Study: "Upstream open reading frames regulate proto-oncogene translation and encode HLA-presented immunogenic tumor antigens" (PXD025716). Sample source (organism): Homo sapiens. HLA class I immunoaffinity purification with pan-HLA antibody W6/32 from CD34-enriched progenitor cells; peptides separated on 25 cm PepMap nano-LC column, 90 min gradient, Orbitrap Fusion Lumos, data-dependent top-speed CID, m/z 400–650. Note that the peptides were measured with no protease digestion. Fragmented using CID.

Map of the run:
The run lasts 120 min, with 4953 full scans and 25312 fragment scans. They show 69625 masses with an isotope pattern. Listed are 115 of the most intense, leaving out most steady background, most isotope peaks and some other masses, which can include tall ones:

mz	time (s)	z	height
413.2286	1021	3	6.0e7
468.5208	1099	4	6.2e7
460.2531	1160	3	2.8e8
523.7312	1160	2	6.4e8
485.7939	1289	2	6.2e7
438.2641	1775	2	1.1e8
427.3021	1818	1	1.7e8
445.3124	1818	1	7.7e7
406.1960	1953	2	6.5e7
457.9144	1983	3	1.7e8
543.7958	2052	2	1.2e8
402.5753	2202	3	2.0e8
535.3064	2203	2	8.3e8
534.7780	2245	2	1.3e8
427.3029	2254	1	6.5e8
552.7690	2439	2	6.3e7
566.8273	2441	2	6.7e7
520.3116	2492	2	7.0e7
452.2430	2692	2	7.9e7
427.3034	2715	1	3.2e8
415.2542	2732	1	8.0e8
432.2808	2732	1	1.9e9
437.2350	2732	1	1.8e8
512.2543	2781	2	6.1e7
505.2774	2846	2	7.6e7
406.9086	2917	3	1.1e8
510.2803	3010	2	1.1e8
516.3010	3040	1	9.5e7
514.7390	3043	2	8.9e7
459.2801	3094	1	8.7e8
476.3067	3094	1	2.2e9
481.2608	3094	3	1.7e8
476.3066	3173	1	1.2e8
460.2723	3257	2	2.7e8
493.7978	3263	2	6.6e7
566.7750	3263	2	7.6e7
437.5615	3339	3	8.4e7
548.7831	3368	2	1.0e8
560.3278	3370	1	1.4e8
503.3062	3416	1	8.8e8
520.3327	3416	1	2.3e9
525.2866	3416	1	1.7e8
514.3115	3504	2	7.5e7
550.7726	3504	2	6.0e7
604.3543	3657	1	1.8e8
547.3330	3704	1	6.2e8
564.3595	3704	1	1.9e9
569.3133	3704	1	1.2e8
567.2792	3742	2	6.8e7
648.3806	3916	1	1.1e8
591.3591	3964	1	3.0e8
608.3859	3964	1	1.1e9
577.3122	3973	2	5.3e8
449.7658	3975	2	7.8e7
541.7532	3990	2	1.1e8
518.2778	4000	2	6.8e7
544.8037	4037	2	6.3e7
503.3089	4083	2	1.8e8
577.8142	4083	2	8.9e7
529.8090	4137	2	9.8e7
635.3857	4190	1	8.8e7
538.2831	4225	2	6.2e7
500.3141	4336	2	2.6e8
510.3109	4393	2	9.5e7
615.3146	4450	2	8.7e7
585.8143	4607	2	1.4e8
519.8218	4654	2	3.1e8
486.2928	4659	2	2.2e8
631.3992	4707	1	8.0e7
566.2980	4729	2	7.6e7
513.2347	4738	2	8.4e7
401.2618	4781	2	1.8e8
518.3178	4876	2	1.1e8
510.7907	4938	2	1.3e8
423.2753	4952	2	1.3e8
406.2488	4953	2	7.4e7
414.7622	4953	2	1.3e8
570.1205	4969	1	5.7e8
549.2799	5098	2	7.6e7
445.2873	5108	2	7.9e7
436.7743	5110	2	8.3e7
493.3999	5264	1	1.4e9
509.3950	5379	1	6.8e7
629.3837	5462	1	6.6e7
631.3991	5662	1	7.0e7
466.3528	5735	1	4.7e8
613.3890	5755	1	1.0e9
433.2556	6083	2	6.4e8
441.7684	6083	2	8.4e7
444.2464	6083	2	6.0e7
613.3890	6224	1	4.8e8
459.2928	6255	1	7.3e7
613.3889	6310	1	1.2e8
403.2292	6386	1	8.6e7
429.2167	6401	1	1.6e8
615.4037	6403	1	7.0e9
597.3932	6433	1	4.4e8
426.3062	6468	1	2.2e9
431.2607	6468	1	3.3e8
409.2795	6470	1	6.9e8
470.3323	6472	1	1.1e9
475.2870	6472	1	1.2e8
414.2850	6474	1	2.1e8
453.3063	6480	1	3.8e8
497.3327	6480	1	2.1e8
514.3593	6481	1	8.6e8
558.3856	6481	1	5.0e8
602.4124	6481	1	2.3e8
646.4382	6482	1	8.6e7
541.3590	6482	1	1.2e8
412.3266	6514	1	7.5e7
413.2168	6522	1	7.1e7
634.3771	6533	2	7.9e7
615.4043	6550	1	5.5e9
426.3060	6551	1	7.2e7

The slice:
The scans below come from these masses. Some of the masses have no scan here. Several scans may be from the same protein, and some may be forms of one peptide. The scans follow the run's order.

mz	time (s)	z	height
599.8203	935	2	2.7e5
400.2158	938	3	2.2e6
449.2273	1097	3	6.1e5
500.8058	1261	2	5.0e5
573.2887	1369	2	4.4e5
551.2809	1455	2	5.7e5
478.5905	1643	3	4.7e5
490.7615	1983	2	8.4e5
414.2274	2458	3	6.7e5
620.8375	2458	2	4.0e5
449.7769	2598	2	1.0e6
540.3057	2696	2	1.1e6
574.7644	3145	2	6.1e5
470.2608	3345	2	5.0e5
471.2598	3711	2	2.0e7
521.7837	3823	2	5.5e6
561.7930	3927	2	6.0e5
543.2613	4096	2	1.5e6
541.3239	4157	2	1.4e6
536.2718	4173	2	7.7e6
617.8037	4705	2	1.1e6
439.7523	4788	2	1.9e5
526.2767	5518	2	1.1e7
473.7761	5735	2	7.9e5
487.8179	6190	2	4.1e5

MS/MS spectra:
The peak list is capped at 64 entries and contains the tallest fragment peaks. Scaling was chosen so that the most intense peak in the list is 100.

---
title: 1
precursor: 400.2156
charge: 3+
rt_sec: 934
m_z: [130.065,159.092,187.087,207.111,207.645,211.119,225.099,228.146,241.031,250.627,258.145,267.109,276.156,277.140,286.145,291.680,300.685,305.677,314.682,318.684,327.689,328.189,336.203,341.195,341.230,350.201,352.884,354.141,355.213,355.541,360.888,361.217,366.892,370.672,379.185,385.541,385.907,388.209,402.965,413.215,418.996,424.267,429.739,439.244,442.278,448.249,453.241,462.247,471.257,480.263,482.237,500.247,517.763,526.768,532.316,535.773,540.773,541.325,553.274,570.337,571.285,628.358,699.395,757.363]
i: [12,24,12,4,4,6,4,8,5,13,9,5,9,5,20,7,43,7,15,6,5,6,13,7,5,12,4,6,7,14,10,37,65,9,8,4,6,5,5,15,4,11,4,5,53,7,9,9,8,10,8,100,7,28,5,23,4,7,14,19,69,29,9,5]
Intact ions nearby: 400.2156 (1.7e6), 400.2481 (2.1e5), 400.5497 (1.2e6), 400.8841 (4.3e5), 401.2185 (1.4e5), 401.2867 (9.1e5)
Possible peptides:
- ARLTWASHEK (99%)
Protein: Protein S100-A9 (S100A9, P06702)
Assignments: 159.092 imm(W); 207.111 y3(2+); 211.119 b2-NH3; 225.099 internal SH; 228.146 b2; 250.627 y4(2+); 258.145 y2-H2O; 267.109 internal HE; 276.156 y2; 277.140 y5-H2O(2+); 286.145 y5(2+); 305.677 b5-H2O(2+); 314.682 b5(2+); 341.195 b6-H2O(2+); 341.230 b3; 350.201 b6(2+); 354.141 internal SHE; 370.672 y6-NH3(2+); 379.185 y6(2+); 413.215 y3; 424.267 b4-H2O; 442.278 b4; 453.241 b8-H2O(2+); 462.247 b8(2+); 482.237 y4-H2O; 500.247 y4; 517.763 b9-H2O(2+); 526.768 b9(2+); 553.274 y5-H2O; 571.285 y5; 628.358 b5; 699.395 b6; 757.363 y6

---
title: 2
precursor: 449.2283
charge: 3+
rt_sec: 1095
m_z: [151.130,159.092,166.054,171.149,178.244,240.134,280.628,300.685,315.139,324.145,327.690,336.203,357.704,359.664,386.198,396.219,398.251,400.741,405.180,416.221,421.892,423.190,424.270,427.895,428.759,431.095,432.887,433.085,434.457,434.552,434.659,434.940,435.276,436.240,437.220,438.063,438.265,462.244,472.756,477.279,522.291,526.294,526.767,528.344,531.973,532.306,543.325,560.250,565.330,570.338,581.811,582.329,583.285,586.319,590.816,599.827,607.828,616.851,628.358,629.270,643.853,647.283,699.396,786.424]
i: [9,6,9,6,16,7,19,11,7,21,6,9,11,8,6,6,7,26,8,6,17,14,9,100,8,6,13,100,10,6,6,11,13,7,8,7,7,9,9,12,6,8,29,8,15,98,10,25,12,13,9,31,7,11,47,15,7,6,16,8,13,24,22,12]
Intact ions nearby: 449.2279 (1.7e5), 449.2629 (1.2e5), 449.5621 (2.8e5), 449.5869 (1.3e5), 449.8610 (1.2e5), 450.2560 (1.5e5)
Against scan 1, the neutral mass is about 147.04 Da heavier. Shared peaks include scan 1's b5, b6, b8(2+) and b9(2+). Moved by the same mass, divided by the ion's charge: that scan's y2 to 423.190 (y3 here), y3 to 560.250 (y4 here), y3(2+) to 280.628 (y4(2+) here), y4 to 647.283 (y5 here), y4(2+) to 324.145 (y5(2+) here).
Possible peptides:
- ARLTWASHEKM[Oxidation] (99%)
Protein: Protein S100-A9 (S100A9, P06702)
Assignments: 159.092 imm(W); 166.054 y1; 280.628 y4(2+); 315.139 y5-H2O(2+); 324.145 y5(2+); 359.664 y6(2+); 405.180 y3-H2O; 423.190 y3; 424.270 b4-H2O; 427.895 prec-CH4SO(3+); 462.244 b8(2+); 526.767 b9(2+); 560.250 y4; 581.811 b10-H2O(2+); 583.285 y5-CH4SO; 590.816 b10(2+); 628.358 b5; 629.270 y5-H2O; 647.283 y5; 699.396 b6; 786.424 b7

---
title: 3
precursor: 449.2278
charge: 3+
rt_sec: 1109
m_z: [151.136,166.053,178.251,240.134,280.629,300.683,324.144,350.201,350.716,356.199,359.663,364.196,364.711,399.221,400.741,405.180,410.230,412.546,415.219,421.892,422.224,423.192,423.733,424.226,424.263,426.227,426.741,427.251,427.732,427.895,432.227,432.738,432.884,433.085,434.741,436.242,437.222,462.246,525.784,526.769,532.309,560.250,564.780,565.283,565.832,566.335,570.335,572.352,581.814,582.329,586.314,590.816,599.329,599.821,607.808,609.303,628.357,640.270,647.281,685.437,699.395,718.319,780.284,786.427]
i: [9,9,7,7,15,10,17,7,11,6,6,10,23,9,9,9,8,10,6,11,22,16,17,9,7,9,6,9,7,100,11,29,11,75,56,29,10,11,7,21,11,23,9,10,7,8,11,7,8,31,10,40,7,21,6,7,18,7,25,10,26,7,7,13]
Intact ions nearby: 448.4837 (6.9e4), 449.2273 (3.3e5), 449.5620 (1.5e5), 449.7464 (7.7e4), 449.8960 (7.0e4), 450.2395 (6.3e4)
Same precursor as scan 2 and at about the same time. The peaks in common include scan 2's b10(2+), y1, y3, y4, y4(2+), y5, y5(2+) and y6(2+).
Possible peptides:
- ARLTWASHEKM[Oxidation] (99%)
Protein: Protein S100-A9 (S100A9, P06702)
Assignments: 166.053 y1; 280.629 y4(2+); 324.144 y5(2+); 350.201 b6(2+); 359.663 y6(2+); 405.180 y3-H2O; 423.192 y3; 424.263 b4-H2O; 427.895 prec-CH4SO(3+); 462.246 b8(2+); 526.769 b9(2+); 560.250 y4; 581.814 b10-H2O(2+); 590.816 b10(2+); 628.357 b5; 647.281 y5; 699.395 b6; 718.319 y6; 786.427 b7

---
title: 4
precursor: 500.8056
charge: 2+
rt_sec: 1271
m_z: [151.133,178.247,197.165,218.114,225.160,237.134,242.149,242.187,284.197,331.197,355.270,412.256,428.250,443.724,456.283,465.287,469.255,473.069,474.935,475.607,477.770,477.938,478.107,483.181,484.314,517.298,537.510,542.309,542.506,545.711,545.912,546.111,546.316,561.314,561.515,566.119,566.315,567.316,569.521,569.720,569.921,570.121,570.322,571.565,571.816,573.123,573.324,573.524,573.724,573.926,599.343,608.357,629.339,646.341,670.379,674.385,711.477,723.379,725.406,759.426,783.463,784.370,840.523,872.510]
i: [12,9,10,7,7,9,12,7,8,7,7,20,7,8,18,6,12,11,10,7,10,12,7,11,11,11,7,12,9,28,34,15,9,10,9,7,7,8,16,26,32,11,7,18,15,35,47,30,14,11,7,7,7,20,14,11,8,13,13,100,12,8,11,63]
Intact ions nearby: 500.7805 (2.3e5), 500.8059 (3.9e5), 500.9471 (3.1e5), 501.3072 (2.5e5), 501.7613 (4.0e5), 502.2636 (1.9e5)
Possible peptides:
- KILEKVEAA (99%)
Protein: Ubiquitin carboxyl-terminal hydrolase CYLD (CYLD, Q9NQC7)
Assignments: 225.160 b2-NH3; 242.187 b2; 355.270 b3; 428.250 y8-NH3(2+); 456.283 b8(2+); 484.314 b4; 517.298 y5; 646.341 y6; 711.477 b6; 759.426 y7; 840.523 b7; 872.510 y8

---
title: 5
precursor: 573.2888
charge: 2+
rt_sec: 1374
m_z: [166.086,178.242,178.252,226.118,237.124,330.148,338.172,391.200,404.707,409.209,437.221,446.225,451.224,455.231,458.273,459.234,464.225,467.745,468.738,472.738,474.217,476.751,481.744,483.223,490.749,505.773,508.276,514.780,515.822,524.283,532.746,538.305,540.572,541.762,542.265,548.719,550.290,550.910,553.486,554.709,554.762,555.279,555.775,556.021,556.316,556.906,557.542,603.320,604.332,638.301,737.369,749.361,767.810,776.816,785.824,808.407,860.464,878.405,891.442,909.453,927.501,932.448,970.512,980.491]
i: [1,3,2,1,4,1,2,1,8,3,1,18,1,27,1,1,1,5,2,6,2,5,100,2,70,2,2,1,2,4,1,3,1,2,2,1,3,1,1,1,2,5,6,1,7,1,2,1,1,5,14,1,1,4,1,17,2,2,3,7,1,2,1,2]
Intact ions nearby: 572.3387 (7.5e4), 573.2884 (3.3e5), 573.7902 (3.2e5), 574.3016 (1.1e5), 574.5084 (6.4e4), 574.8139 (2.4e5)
Possible peptides:
- GRHGTEVATAF (99%)
Protein: Rho family-interacting cell polarization regulator 2 (RIPOR2, Q9Y4F9)
Assignments: 166.086 y1; 237.124 y2; 338.172 y3; 391.200 y4-H2O; 404.707 b8(2+); 409.209 y4; 446.225 b9-H2O(2+); 455.231 b9(2+); 481.744 b10-H2O(2+); 490.749 b10(2+); 508.276 y5; 638.301 b6; 737.369 b7; 808.407 b8; 891.442 b9-H2O; 909.453 b9; 932.448 y9; 980.491 b10

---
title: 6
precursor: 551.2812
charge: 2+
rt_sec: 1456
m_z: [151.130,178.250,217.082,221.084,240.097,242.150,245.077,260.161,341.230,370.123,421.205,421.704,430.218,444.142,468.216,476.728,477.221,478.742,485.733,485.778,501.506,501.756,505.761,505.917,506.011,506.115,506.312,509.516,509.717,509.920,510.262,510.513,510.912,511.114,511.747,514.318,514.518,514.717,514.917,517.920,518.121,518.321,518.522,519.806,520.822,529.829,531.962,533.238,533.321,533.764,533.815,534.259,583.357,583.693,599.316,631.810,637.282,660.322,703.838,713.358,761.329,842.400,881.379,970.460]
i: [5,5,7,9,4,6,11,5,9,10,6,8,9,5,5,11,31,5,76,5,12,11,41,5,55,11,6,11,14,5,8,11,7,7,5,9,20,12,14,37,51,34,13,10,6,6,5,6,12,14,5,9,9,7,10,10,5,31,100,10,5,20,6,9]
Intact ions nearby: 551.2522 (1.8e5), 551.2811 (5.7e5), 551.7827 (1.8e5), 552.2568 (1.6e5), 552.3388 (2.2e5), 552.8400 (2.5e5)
Possible peptides:
- ALREENEQL (99%)
Protein: Protein-lysine N-methyltransferase SMYD4 (SMYD4, Q8IYR2)
Assignments: 242.150 y2-H2O; 260.161 y2; 341.230 b3; 421.704 b7(2+); 476.728 b8-H2O(2+); 477.221 b8-NH3(2+); 485.733 b8(2+); 599.316 b5; 713.358 b6; 761.329 y6; 842.400 b7; 970.460 b8

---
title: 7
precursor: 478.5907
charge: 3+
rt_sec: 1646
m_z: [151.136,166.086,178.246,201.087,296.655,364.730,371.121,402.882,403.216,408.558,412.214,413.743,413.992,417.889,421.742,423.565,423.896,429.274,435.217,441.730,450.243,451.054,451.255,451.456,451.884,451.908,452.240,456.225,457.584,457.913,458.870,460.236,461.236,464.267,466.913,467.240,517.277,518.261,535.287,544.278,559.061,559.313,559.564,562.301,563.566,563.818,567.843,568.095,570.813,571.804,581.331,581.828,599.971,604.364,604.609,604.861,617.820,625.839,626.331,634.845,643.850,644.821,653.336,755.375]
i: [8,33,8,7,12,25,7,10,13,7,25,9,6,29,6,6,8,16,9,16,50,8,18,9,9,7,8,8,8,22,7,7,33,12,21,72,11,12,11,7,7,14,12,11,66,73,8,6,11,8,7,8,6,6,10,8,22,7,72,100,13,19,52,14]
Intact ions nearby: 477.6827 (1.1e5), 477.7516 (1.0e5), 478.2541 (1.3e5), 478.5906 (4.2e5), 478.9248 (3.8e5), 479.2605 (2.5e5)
Possible peptides:
- KYKDKKWYQF (99%)
Protein: Syntaxin-binding protein 5 (STXBP5, Q5T5C0) (or a close relative)
Assignments: 166.086 y1; 441.730 y6-NH3(2+); 450.243 y6(2+); 517.277 b4-H2O; 518.261 b4-NH3; 535.287 b4; 562.301 b8-NH3(2+); 570.813 b8(2+); 571.804 y8(2+); 625.839 b9-H2O(2+); 626.331 b9-NH3(2+); 634.845 b9(2+); 644.821 y9-NH3(2+); 653.336 y9(2+)

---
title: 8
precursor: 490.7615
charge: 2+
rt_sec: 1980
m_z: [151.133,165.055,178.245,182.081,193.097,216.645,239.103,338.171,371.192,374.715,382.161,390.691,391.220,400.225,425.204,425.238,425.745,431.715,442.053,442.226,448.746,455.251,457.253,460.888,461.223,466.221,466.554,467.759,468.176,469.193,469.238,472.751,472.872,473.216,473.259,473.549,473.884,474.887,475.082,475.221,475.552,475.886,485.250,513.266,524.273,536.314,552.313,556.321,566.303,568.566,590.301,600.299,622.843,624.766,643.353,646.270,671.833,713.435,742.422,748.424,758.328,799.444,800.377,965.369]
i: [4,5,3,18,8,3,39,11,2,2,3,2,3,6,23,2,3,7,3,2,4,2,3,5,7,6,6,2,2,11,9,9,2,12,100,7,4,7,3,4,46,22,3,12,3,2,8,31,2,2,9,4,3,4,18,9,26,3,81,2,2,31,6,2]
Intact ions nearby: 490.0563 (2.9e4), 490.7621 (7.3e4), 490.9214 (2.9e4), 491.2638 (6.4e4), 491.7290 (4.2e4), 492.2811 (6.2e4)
Possible peptides:
- SRVNVSVGY (99%)
Protein: BBSome complex member BBS5 (BBS5, Q8N3I7)
Assignments: 182.081 y1; 239.103 y2; 338.171 y3; 391.220 b8-H2O(2+); 400.225 b8(2+); 425.204 y4; 457.253 b4; 524.273 y5; 556.321 b5; 643.353 b6; 742.422 b7; 799.444 b8

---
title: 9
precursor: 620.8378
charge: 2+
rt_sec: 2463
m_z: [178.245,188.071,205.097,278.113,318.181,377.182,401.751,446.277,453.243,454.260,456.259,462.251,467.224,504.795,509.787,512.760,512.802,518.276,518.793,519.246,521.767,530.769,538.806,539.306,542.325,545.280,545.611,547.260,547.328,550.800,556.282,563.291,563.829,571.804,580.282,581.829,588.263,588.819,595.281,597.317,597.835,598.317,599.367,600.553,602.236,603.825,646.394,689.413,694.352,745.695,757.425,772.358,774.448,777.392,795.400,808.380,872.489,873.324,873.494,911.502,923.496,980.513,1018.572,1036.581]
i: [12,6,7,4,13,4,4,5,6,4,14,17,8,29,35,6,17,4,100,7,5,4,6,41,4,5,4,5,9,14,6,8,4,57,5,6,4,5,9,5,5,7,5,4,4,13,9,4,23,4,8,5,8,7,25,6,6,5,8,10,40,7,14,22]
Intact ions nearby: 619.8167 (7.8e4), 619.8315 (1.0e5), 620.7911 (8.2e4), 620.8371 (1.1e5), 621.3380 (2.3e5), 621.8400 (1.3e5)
Possible peptides:
- SEIHQVTKIW (99%)
Protein: TBC1 domain family member 2A (TBC1D2, Q9BYX2)
Assignments: 205.097 y1; 318.181 y2; 446.277 y3; 453.243 b8-H2O(2+); 456.259 y7(2+); 462.251 b8(2+); 467.224 b4; 509.787 b9-H2O(2+); 512.802 y8(2+); 518.793 b9(2+); 547.328 y4; 595.281 b5; 646.394 y5; 694.352 b6; 757.425 y6-NH3; 774.448 y6; 777.392 b7-H2O; 795.400 b7; 911.502 y7; 923.496 b8; 1018.572 b9-H2O; 1036.581 b9

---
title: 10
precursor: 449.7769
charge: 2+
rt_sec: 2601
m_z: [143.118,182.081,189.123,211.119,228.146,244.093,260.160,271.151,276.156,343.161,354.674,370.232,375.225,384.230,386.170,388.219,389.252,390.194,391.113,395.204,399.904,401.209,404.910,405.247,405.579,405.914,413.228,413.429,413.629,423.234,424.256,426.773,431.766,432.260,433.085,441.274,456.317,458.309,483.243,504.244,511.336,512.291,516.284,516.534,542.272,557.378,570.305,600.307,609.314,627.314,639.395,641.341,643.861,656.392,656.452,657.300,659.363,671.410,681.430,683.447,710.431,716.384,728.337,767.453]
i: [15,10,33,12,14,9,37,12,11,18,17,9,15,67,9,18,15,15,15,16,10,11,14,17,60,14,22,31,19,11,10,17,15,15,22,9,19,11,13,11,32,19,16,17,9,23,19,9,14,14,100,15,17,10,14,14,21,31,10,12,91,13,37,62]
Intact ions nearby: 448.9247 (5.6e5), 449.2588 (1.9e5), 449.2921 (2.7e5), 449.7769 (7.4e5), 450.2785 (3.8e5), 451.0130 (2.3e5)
Possible peptides:
- ARLGLQAGL (99%)
Protein: Malignant fibrous histiocytoma-amplified sequence 1 (MFHAS1, Q9Y4C4)
Assignments: 189.123 y2; 211.119 b2-NH3; 228.146 b2; 260.160 y3; 375.225 b8-H2O(2+); 384.230 b8(2+); 388.219 y4; 511.336 b5; 639.395 b6; 671.410 y7; 710.431 b7; 767.453 b8

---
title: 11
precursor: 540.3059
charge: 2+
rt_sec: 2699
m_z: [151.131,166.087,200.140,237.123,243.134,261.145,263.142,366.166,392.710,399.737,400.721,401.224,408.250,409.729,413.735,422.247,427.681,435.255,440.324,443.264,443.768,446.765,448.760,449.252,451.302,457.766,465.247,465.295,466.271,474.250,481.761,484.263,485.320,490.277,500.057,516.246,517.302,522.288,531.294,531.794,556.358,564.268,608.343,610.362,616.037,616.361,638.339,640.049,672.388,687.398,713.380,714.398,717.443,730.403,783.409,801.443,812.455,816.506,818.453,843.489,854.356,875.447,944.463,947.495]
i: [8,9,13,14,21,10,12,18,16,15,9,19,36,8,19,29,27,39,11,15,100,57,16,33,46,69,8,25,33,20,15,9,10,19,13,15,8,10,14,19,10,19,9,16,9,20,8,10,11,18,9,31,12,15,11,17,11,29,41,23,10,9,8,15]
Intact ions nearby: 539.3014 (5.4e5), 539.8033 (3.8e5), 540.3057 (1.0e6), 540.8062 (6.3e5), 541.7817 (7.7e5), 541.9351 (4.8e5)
Possible peptides:
- SRKLMNIAF (99%)
Protein: TBC1 domain family member 2A (TBC1D2, Q9BYX2)
Assignments: 166.087 y1; 237.123 y2; 413.735 b7-NH3(2+); 422.247 b7(2+); 448.760 b8-H2O(2+); 449.252 b8-NH3(2+); 457.766 b8(2+); 485.320 b4; 531.794 prec-NH3(2+); 616.361 b5; 713.380 b6-NH3; 730.403 b6; 843.489 b7

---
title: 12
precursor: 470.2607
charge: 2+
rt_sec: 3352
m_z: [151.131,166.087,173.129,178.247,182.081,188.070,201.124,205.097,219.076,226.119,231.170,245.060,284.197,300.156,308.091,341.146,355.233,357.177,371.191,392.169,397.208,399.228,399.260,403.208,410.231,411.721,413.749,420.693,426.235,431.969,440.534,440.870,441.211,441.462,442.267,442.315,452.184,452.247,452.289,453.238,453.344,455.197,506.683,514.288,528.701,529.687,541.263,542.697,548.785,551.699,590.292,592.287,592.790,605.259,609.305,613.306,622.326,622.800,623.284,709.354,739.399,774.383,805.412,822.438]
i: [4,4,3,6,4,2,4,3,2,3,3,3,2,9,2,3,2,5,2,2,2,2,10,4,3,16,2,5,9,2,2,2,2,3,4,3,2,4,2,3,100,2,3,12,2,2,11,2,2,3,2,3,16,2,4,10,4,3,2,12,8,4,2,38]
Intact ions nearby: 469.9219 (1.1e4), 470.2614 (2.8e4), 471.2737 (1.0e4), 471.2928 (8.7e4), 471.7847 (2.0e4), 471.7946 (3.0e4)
Possible peptides:
- SLPQDPAIV (99%)
Protein: Protein LSM14 homolog A (LSM14A, Q8ND56)
Assignments: 173.129 a2; 201.124 b2; 231.170 y2; 284.197 y3-H2O; 341.146 internal PQD; 397.208 internal DPAI; 399.260 y4; 426.235 b4; 514.288 y5; 541.263 b5; 709.354 b7; 739.399 y7; 805.412 b8-NH3; 822.438 b8

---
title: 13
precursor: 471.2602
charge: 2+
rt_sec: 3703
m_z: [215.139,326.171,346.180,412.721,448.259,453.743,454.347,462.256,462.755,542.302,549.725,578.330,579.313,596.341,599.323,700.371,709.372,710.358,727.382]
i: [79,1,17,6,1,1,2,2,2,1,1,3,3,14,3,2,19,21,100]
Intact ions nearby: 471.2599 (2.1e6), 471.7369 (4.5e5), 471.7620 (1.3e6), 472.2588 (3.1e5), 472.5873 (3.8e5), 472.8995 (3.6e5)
Possible peptides:
- QLTGPVMPV (99%)
Protein: Large ribosomal subunit protein eL13 (RPL13, P26373)
Assignments: 215.139 y2; 326.171 b3-NH3; 346.180 y3; 462.256 prec-H2O(2+); 542.302 y5; 578.330 b6-H2O; 579.313 b6-NH3; 596.341 b6; 599.323 y6; 700.371 y7; 709.372 b7-H2O; 710.358 b7-NH3; 727.382 b7

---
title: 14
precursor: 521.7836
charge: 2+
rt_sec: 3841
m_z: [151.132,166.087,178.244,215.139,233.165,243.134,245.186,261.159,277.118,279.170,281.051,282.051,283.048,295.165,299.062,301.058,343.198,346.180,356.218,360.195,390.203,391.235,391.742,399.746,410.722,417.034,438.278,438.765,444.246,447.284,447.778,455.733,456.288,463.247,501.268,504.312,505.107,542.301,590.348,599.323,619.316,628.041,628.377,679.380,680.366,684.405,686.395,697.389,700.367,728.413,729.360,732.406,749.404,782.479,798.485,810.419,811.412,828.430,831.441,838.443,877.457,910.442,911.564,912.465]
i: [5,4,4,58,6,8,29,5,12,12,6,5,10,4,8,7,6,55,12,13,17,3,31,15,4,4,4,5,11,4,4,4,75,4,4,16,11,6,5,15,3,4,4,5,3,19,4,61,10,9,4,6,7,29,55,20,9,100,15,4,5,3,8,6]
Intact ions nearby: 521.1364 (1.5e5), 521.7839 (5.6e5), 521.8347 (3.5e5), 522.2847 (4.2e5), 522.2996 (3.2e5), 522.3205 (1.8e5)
Against scan 13, the neutral mass is about 101.05 Da heavier. Recurring here: scan 13's y2, y3, y5, y6 and y7. Moved by the same mass: that scan's b6 to 697.389 (b7 here), b7 to 828.430 (b8 here).
Possible peptides:
- TQLTGPVMPV (99%)
Protein: Large ribosomal subunit protein eL13 (RPL13, P26373)
Assignments: 215.139 y2; 343.198 b3; 346.180 y3; 444.246 b4; 501.268 b5; 542.301 y5; 599.323 y6; 679.380 b7-H2O; 680.366 b7-NH3; 697.389 b7; 700.367 y7; 810.419 b8-H2O; 828.430 b8

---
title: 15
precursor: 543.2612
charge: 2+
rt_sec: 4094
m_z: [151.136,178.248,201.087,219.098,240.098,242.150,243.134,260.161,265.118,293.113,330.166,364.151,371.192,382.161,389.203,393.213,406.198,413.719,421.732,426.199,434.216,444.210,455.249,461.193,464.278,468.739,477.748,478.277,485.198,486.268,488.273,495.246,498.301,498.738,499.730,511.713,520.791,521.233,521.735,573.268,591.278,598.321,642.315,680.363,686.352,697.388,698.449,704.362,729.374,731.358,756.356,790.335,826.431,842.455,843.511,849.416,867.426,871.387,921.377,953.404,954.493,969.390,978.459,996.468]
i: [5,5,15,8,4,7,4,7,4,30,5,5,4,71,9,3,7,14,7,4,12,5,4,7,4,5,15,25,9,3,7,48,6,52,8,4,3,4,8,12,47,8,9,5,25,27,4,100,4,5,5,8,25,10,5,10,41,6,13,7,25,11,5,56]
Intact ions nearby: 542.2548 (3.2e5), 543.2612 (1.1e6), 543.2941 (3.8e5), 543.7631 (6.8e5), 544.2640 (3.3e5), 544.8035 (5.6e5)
Possible peptides:
- TLDGGFIYEA (99%)
Protein: Lactotransferrin (LTF, P02788)
Assignments: 201.087 y2-H2O; 219.098 y2; 265.118 internal YE-CO; 293.113 internal YE; 330.166 b3; 364.151 y3-H2O; 382.161 y3; 406.198 internal IYE; 426.199 b5-H2O; 444.210 b5; 495.246 y4; 573.268 b6-H2O; 591.278 b6; 642.315 y5; 686.352 b7-H2O; 704.362 b7; 756.356 y7; 849.416 b8-H2O; 867.426 b8; 871.387 y8; 978.459 b9-H2O; 996.468 b9
Likely also present: QLLDQVEQI, 2+, precursor 543.30. Ions: 242.150 b2; 260.161 y2; 389.203 y3; 488.273 y4; 598.321 b5; 697.388 b6; 731.358 y6; 826.431 b7; 954.493 b8

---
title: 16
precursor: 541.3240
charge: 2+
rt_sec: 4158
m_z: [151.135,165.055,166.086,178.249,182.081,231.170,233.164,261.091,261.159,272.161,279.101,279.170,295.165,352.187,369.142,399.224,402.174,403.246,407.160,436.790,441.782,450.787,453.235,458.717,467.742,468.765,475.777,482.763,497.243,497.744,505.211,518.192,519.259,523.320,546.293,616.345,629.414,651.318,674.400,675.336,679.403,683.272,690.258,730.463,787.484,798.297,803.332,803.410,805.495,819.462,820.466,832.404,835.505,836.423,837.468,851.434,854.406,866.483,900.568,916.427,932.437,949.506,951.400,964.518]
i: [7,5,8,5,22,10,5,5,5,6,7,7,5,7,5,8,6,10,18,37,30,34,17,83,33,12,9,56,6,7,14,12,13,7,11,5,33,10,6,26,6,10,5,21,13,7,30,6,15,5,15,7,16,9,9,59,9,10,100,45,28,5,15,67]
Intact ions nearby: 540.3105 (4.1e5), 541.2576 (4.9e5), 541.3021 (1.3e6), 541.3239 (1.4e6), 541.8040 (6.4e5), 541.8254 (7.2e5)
Possible peptides:
- FVRLLTGLY (99%)
Protein: Signal recognition particle receptor subunit beta (SRPRB, Q9Y5M8)
Assignments: 182.081 y1; 272.161 internal LTG; 295.165 y2; 352.187 y3; 403.246 b3; 441.782 b8-H2O(2+); 450.787 b8(2+); 453.235 y4; 629.414 b5; 679.403 y6; 730.463 b6; 787.484 b7; 835.505 y7; 900.568 b8

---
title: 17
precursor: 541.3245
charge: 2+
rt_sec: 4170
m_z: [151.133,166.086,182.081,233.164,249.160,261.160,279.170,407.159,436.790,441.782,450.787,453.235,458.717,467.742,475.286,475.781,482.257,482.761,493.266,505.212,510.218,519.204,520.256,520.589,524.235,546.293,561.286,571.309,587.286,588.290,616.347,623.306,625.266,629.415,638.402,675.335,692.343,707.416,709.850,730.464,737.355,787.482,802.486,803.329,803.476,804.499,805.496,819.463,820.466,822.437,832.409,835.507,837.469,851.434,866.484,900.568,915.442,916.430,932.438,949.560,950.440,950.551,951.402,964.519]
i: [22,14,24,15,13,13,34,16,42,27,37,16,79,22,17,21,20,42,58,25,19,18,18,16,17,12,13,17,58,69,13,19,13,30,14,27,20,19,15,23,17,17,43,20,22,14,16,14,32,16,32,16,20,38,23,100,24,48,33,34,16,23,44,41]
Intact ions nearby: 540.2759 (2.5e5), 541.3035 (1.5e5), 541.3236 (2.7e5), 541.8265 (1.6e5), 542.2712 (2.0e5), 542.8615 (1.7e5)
The same precursor as scan 16 and at about the same time. Recurring here: that scan's b5, b6, b7, b8, b8(2+), y1, y4 and y7.
Possible peptides:
- FVRLLTGLY (99%)
Protein: Signal recognition particle receptor subunit beta (SRPRB, Q9Y5M8)
Assignments: 182.081 y1; 441.782 b8-H2O(2+); 450.787 b8(2+); 453.235 y4; 629.415 b5; 730.464 b6; 787.482 b7; 835.507 y7; 900.568 b8

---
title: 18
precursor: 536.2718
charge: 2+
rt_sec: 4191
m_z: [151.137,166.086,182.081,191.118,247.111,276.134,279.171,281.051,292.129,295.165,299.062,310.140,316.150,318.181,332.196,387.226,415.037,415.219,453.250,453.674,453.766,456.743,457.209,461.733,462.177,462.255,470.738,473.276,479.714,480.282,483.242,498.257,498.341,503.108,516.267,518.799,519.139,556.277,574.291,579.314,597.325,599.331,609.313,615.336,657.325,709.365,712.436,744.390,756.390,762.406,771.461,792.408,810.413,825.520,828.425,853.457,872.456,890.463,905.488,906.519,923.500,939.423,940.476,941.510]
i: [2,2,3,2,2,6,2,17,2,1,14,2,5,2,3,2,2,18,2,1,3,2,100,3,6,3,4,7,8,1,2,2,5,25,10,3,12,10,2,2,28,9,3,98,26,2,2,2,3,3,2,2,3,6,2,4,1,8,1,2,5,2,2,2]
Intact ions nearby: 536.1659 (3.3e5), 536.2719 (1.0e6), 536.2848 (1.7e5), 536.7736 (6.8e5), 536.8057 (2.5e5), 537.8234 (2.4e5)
Possible peptides:
- SEVVTVFQY (99%)
Protein: Rho family-interacting cell polarization regulator 2 (RIPOR2, Q9Y4F9)
Assignments: 182.081 y1; 276.134 internal FQ; 292.129 y2-H2O; 310.140 y2; 316.150 b3; 387.226 a4; 415.219 b4; 457.209 y3; 498.257 b5-H2O; 516.267 b5; 556.277 y4; 597.325 b6-H2O; 615.336 b6; 657.325 y5; 744.390 b7-H2O; 756.390 y6; 762.406 b7; 872.456 b8-H2O; 890.463 b8

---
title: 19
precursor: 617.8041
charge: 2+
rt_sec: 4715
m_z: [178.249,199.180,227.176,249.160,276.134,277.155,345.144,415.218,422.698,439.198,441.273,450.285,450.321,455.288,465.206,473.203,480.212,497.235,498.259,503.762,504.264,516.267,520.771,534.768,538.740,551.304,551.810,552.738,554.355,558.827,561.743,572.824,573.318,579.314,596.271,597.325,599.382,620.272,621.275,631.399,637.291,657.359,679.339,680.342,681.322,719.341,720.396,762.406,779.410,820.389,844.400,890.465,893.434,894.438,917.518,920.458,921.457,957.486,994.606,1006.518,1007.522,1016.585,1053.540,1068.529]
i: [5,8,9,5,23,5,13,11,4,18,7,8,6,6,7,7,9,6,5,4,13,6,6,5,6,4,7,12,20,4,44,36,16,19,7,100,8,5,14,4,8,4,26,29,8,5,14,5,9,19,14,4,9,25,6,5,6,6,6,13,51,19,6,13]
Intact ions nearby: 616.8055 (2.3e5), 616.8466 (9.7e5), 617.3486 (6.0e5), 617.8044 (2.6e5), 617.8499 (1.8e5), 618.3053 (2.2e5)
Relative to scan 18, this peptide measures about 163.06 Da heavier. Shared peaks include scan 18's b4, b5, b7 and b8. Shifted by that mass: scan 18's y1 to 345.144 (y2 here), y2 to 473.203 (y3 here), y3 to 620.272 (y4 here), y4 to 719.341 (y5 here), y5 to 820.389 (y6 here).
Possible peptides:
- SEVVTVFQYY (99%)
Protein: Rho family-interacting cell polarization regulator 2 (RIPOR2, Q9Y4F9)
Assignments: 345.144 y2; 415.218 b4; 439.198 internal FQY; 473.203 y3; 498.259 b5-H2O; 516.267 b5; 597.325 b6-H2O; 620.272 y4; 719.341 y5; 762.406 b7; 820.389 y6; 890.465 b8

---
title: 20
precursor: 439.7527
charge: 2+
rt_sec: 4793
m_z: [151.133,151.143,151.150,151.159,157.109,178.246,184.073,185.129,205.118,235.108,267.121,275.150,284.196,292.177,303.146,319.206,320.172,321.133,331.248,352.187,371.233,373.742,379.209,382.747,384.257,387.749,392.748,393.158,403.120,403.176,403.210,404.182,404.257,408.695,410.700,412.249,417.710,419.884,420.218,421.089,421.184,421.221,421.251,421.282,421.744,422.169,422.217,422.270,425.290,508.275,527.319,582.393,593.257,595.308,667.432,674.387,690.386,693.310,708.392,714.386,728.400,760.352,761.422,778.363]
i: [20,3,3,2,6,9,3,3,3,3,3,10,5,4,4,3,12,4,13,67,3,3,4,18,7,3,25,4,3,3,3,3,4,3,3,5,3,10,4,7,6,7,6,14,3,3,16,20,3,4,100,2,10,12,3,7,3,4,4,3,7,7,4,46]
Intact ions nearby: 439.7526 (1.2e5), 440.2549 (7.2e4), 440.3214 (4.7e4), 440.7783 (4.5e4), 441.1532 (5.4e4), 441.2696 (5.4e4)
Possible peptides:
- GIISGVFSV (99%)
Protein: Gamma-secretase subunit APH-1A (APH1A, Q96BI3)
Assignments: 205.118 y2; 284.196 b3; 352.187 y3; 508.275 y5; 527.319 b6; 595.308 y6; 674.387 b7; 690.386 y7-H2O; 708.392 y7; 761.422 b8

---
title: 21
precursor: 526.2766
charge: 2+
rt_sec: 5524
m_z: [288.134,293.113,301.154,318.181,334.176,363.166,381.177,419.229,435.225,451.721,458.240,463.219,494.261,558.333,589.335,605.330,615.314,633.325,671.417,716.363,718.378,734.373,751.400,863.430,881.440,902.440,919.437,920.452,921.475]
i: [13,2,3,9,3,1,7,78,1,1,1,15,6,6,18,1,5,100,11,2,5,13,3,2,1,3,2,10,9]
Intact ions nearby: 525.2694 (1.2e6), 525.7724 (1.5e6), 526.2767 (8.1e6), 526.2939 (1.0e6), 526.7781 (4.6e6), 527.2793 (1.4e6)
Possible peptides:
- GLYEGLTWL (99%)
Protein: ADP-ribosylation factor 6 (ARF6, P62330)
Assignments: 288.134 internal TW; 293.113 internal YE; 318.181 y2; 334.176 b3; 419.229 y3; 435.225 a4; 458.240 internal GLTW; 463.219 b4; 589.335 y5; 605.330 a6; 615.314 b6-H2O; 633.325 b6; 716.363 b7-H2O; 718.378 y6; 734.373 b7; 863.430 y7-H2O; 881.440 y7; 902.440 b8-H2O; 920.452 b8

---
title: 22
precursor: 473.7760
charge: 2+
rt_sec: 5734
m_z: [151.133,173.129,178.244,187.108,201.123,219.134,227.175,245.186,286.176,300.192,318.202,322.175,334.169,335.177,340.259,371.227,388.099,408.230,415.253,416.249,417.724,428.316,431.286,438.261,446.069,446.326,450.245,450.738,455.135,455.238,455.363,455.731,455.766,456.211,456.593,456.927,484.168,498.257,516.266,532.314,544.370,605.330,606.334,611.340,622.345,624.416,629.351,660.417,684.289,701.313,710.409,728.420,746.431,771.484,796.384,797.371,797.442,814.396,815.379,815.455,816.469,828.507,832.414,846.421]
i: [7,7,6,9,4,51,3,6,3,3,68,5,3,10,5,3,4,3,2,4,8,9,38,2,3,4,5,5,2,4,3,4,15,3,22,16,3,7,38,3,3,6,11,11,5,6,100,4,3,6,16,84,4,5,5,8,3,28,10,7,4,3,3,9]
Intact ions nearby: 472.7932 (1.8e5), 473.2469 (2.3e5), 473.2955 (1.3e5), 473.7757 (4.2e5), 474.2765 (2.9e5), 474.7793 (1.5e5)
Possible peptides:
- SLSDLLVSL (99%)
Protein: Opsin-3 (OPN3, Q9H1Y3)
Assignments: 173.129 a2; 187.108 internal VS; 201.123 b2; 219.134 y2; 227.175 internal LL; 300.192 y3-H2O; 318.202 y3; 431.286 y4; 498.257 b5-H2O; 516.266 b5; 544.370 y5; 611.340 b6-H2O; 629.351 b6; 710.409 b7-H2O; 728.420 b7; 746.431 y7; 797.442 b8-H2O; 815.455 b8

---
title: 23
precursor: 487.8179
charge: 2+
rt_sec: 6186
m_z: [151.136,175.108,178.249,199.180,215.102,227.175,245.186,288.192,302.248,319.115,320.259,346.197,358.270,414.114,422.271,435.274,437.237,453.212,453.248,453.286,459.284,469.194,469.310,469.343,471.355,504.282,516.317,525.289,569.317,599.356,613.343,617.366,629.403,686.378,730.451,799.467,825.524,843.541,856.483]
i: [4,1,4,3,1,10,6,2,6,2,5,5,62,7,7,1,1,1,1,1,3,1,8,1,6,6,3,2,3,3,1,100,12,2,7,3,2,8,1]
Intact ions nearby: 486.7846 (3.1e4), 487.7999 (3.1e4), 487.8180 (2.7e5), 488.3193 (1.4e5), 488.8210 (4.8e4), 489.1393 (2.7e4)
Possible peptides:
- FASVVLILL (80%)
- FLTAAIILL (10%)
The evidence is split between these peptides.
Assignments for the leading candidate: 227.175 y2-H2O; 245.186 y2; 358.270 y3; 471.355 y4; 504.282 b5; 599.356 b6-H2O; 617.366 b6; 730.451 b7; 825.524 b8-H2O; 843.541 b8
Likely also present: FLIAALDVL, 2+, precursor 487.80. Ions: 346.197 y3; 459.284 y4; 516.317 b5; 629.403 b6

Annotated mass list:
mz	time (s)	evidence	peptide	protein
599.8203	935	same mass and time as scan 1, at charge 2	ARLTWASHEK	S100A9
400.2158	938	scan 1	ARLTWASHEK	S100A9
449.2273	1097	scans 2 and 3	ARLTWASHEKM[Oxidation]	S100A9
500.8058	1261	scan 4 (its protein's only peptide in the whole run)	KILEKVEAA	CYLD (rests on one peptide)
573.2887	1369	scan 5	GRHGTEVATAF	RIPOR2
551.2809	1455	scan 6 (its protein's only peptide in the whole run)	ALREENEQL	SMYD4 (rests on one peptide)
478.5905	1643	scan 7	KYKDKKWYQF	STXBP5 (or a close relative)
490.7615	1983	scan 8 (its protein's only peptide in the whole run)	SRVNVSVGY	BBS5 (rests on one peptide)
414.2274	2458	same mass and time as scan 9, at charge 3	SEIHQVTKIW	TBC1D2
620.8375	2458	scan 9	SEIHQVTKIW	TBC1D2
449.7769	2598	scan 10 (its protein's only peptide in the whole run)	ARLGLQAGL	MFHAS1 (rests on one peptide)
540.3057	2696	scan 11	SRKLMNIAF	TBC1D2
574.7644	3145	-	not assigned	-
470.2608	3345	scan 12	SLPQDPAIV	LSM14A
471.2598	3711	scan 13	QLTGPVMPV	RPL13
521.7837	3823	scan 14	TQLTGPVMPV	RPL13
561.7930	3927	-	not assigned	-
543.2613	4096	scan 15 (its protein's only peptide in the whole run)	TLDGGFIYEA	LTF (rests on one peptide)
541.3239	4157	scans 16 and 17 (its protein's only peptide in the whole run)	FVRLLTGLY	SRPRB (rests on one peptide)
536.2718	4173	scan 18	SEVVTVFQY	RIPOR2
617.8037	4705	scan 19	SEVVTVFQYY	RIPOR2
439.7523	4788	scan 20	GIISGVFSV	APH1A
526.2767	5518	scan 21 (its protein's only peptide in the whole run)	GLYEGLTWL	ARF6 (rests on one peptide)
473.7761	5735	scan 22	SLSDLLVSL	OPN3
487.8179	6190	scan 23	FASVVLILL (uncertain)	-

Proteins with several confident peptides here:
- Scans 1, 2 and 3: 2 peptides of Protein S100-A9 (S100A9, P06702). These scans cover residues 84-94 of its 114 residues.
- Scans 5, 18 and 19: 3 peptides of Rho family-interacting cell polarization regulator 2 (RIPOR2, Q9Y4F9). These scans cover residues 879-888 and 1058-1068 of its 1068 residues.
- Scans 9 and 11: 2 peptides of TBC1 domain family member 2A (TBC1D2, Q9BYX2). These scans cover residues 473-482 and 859-867 of its 928 residues.
- Scans 13 and 14: 2 peptides of Large ribosomal subunit protein eL13 (RPL13, P26373). These scans cover residues 148-157 of its 211 residues.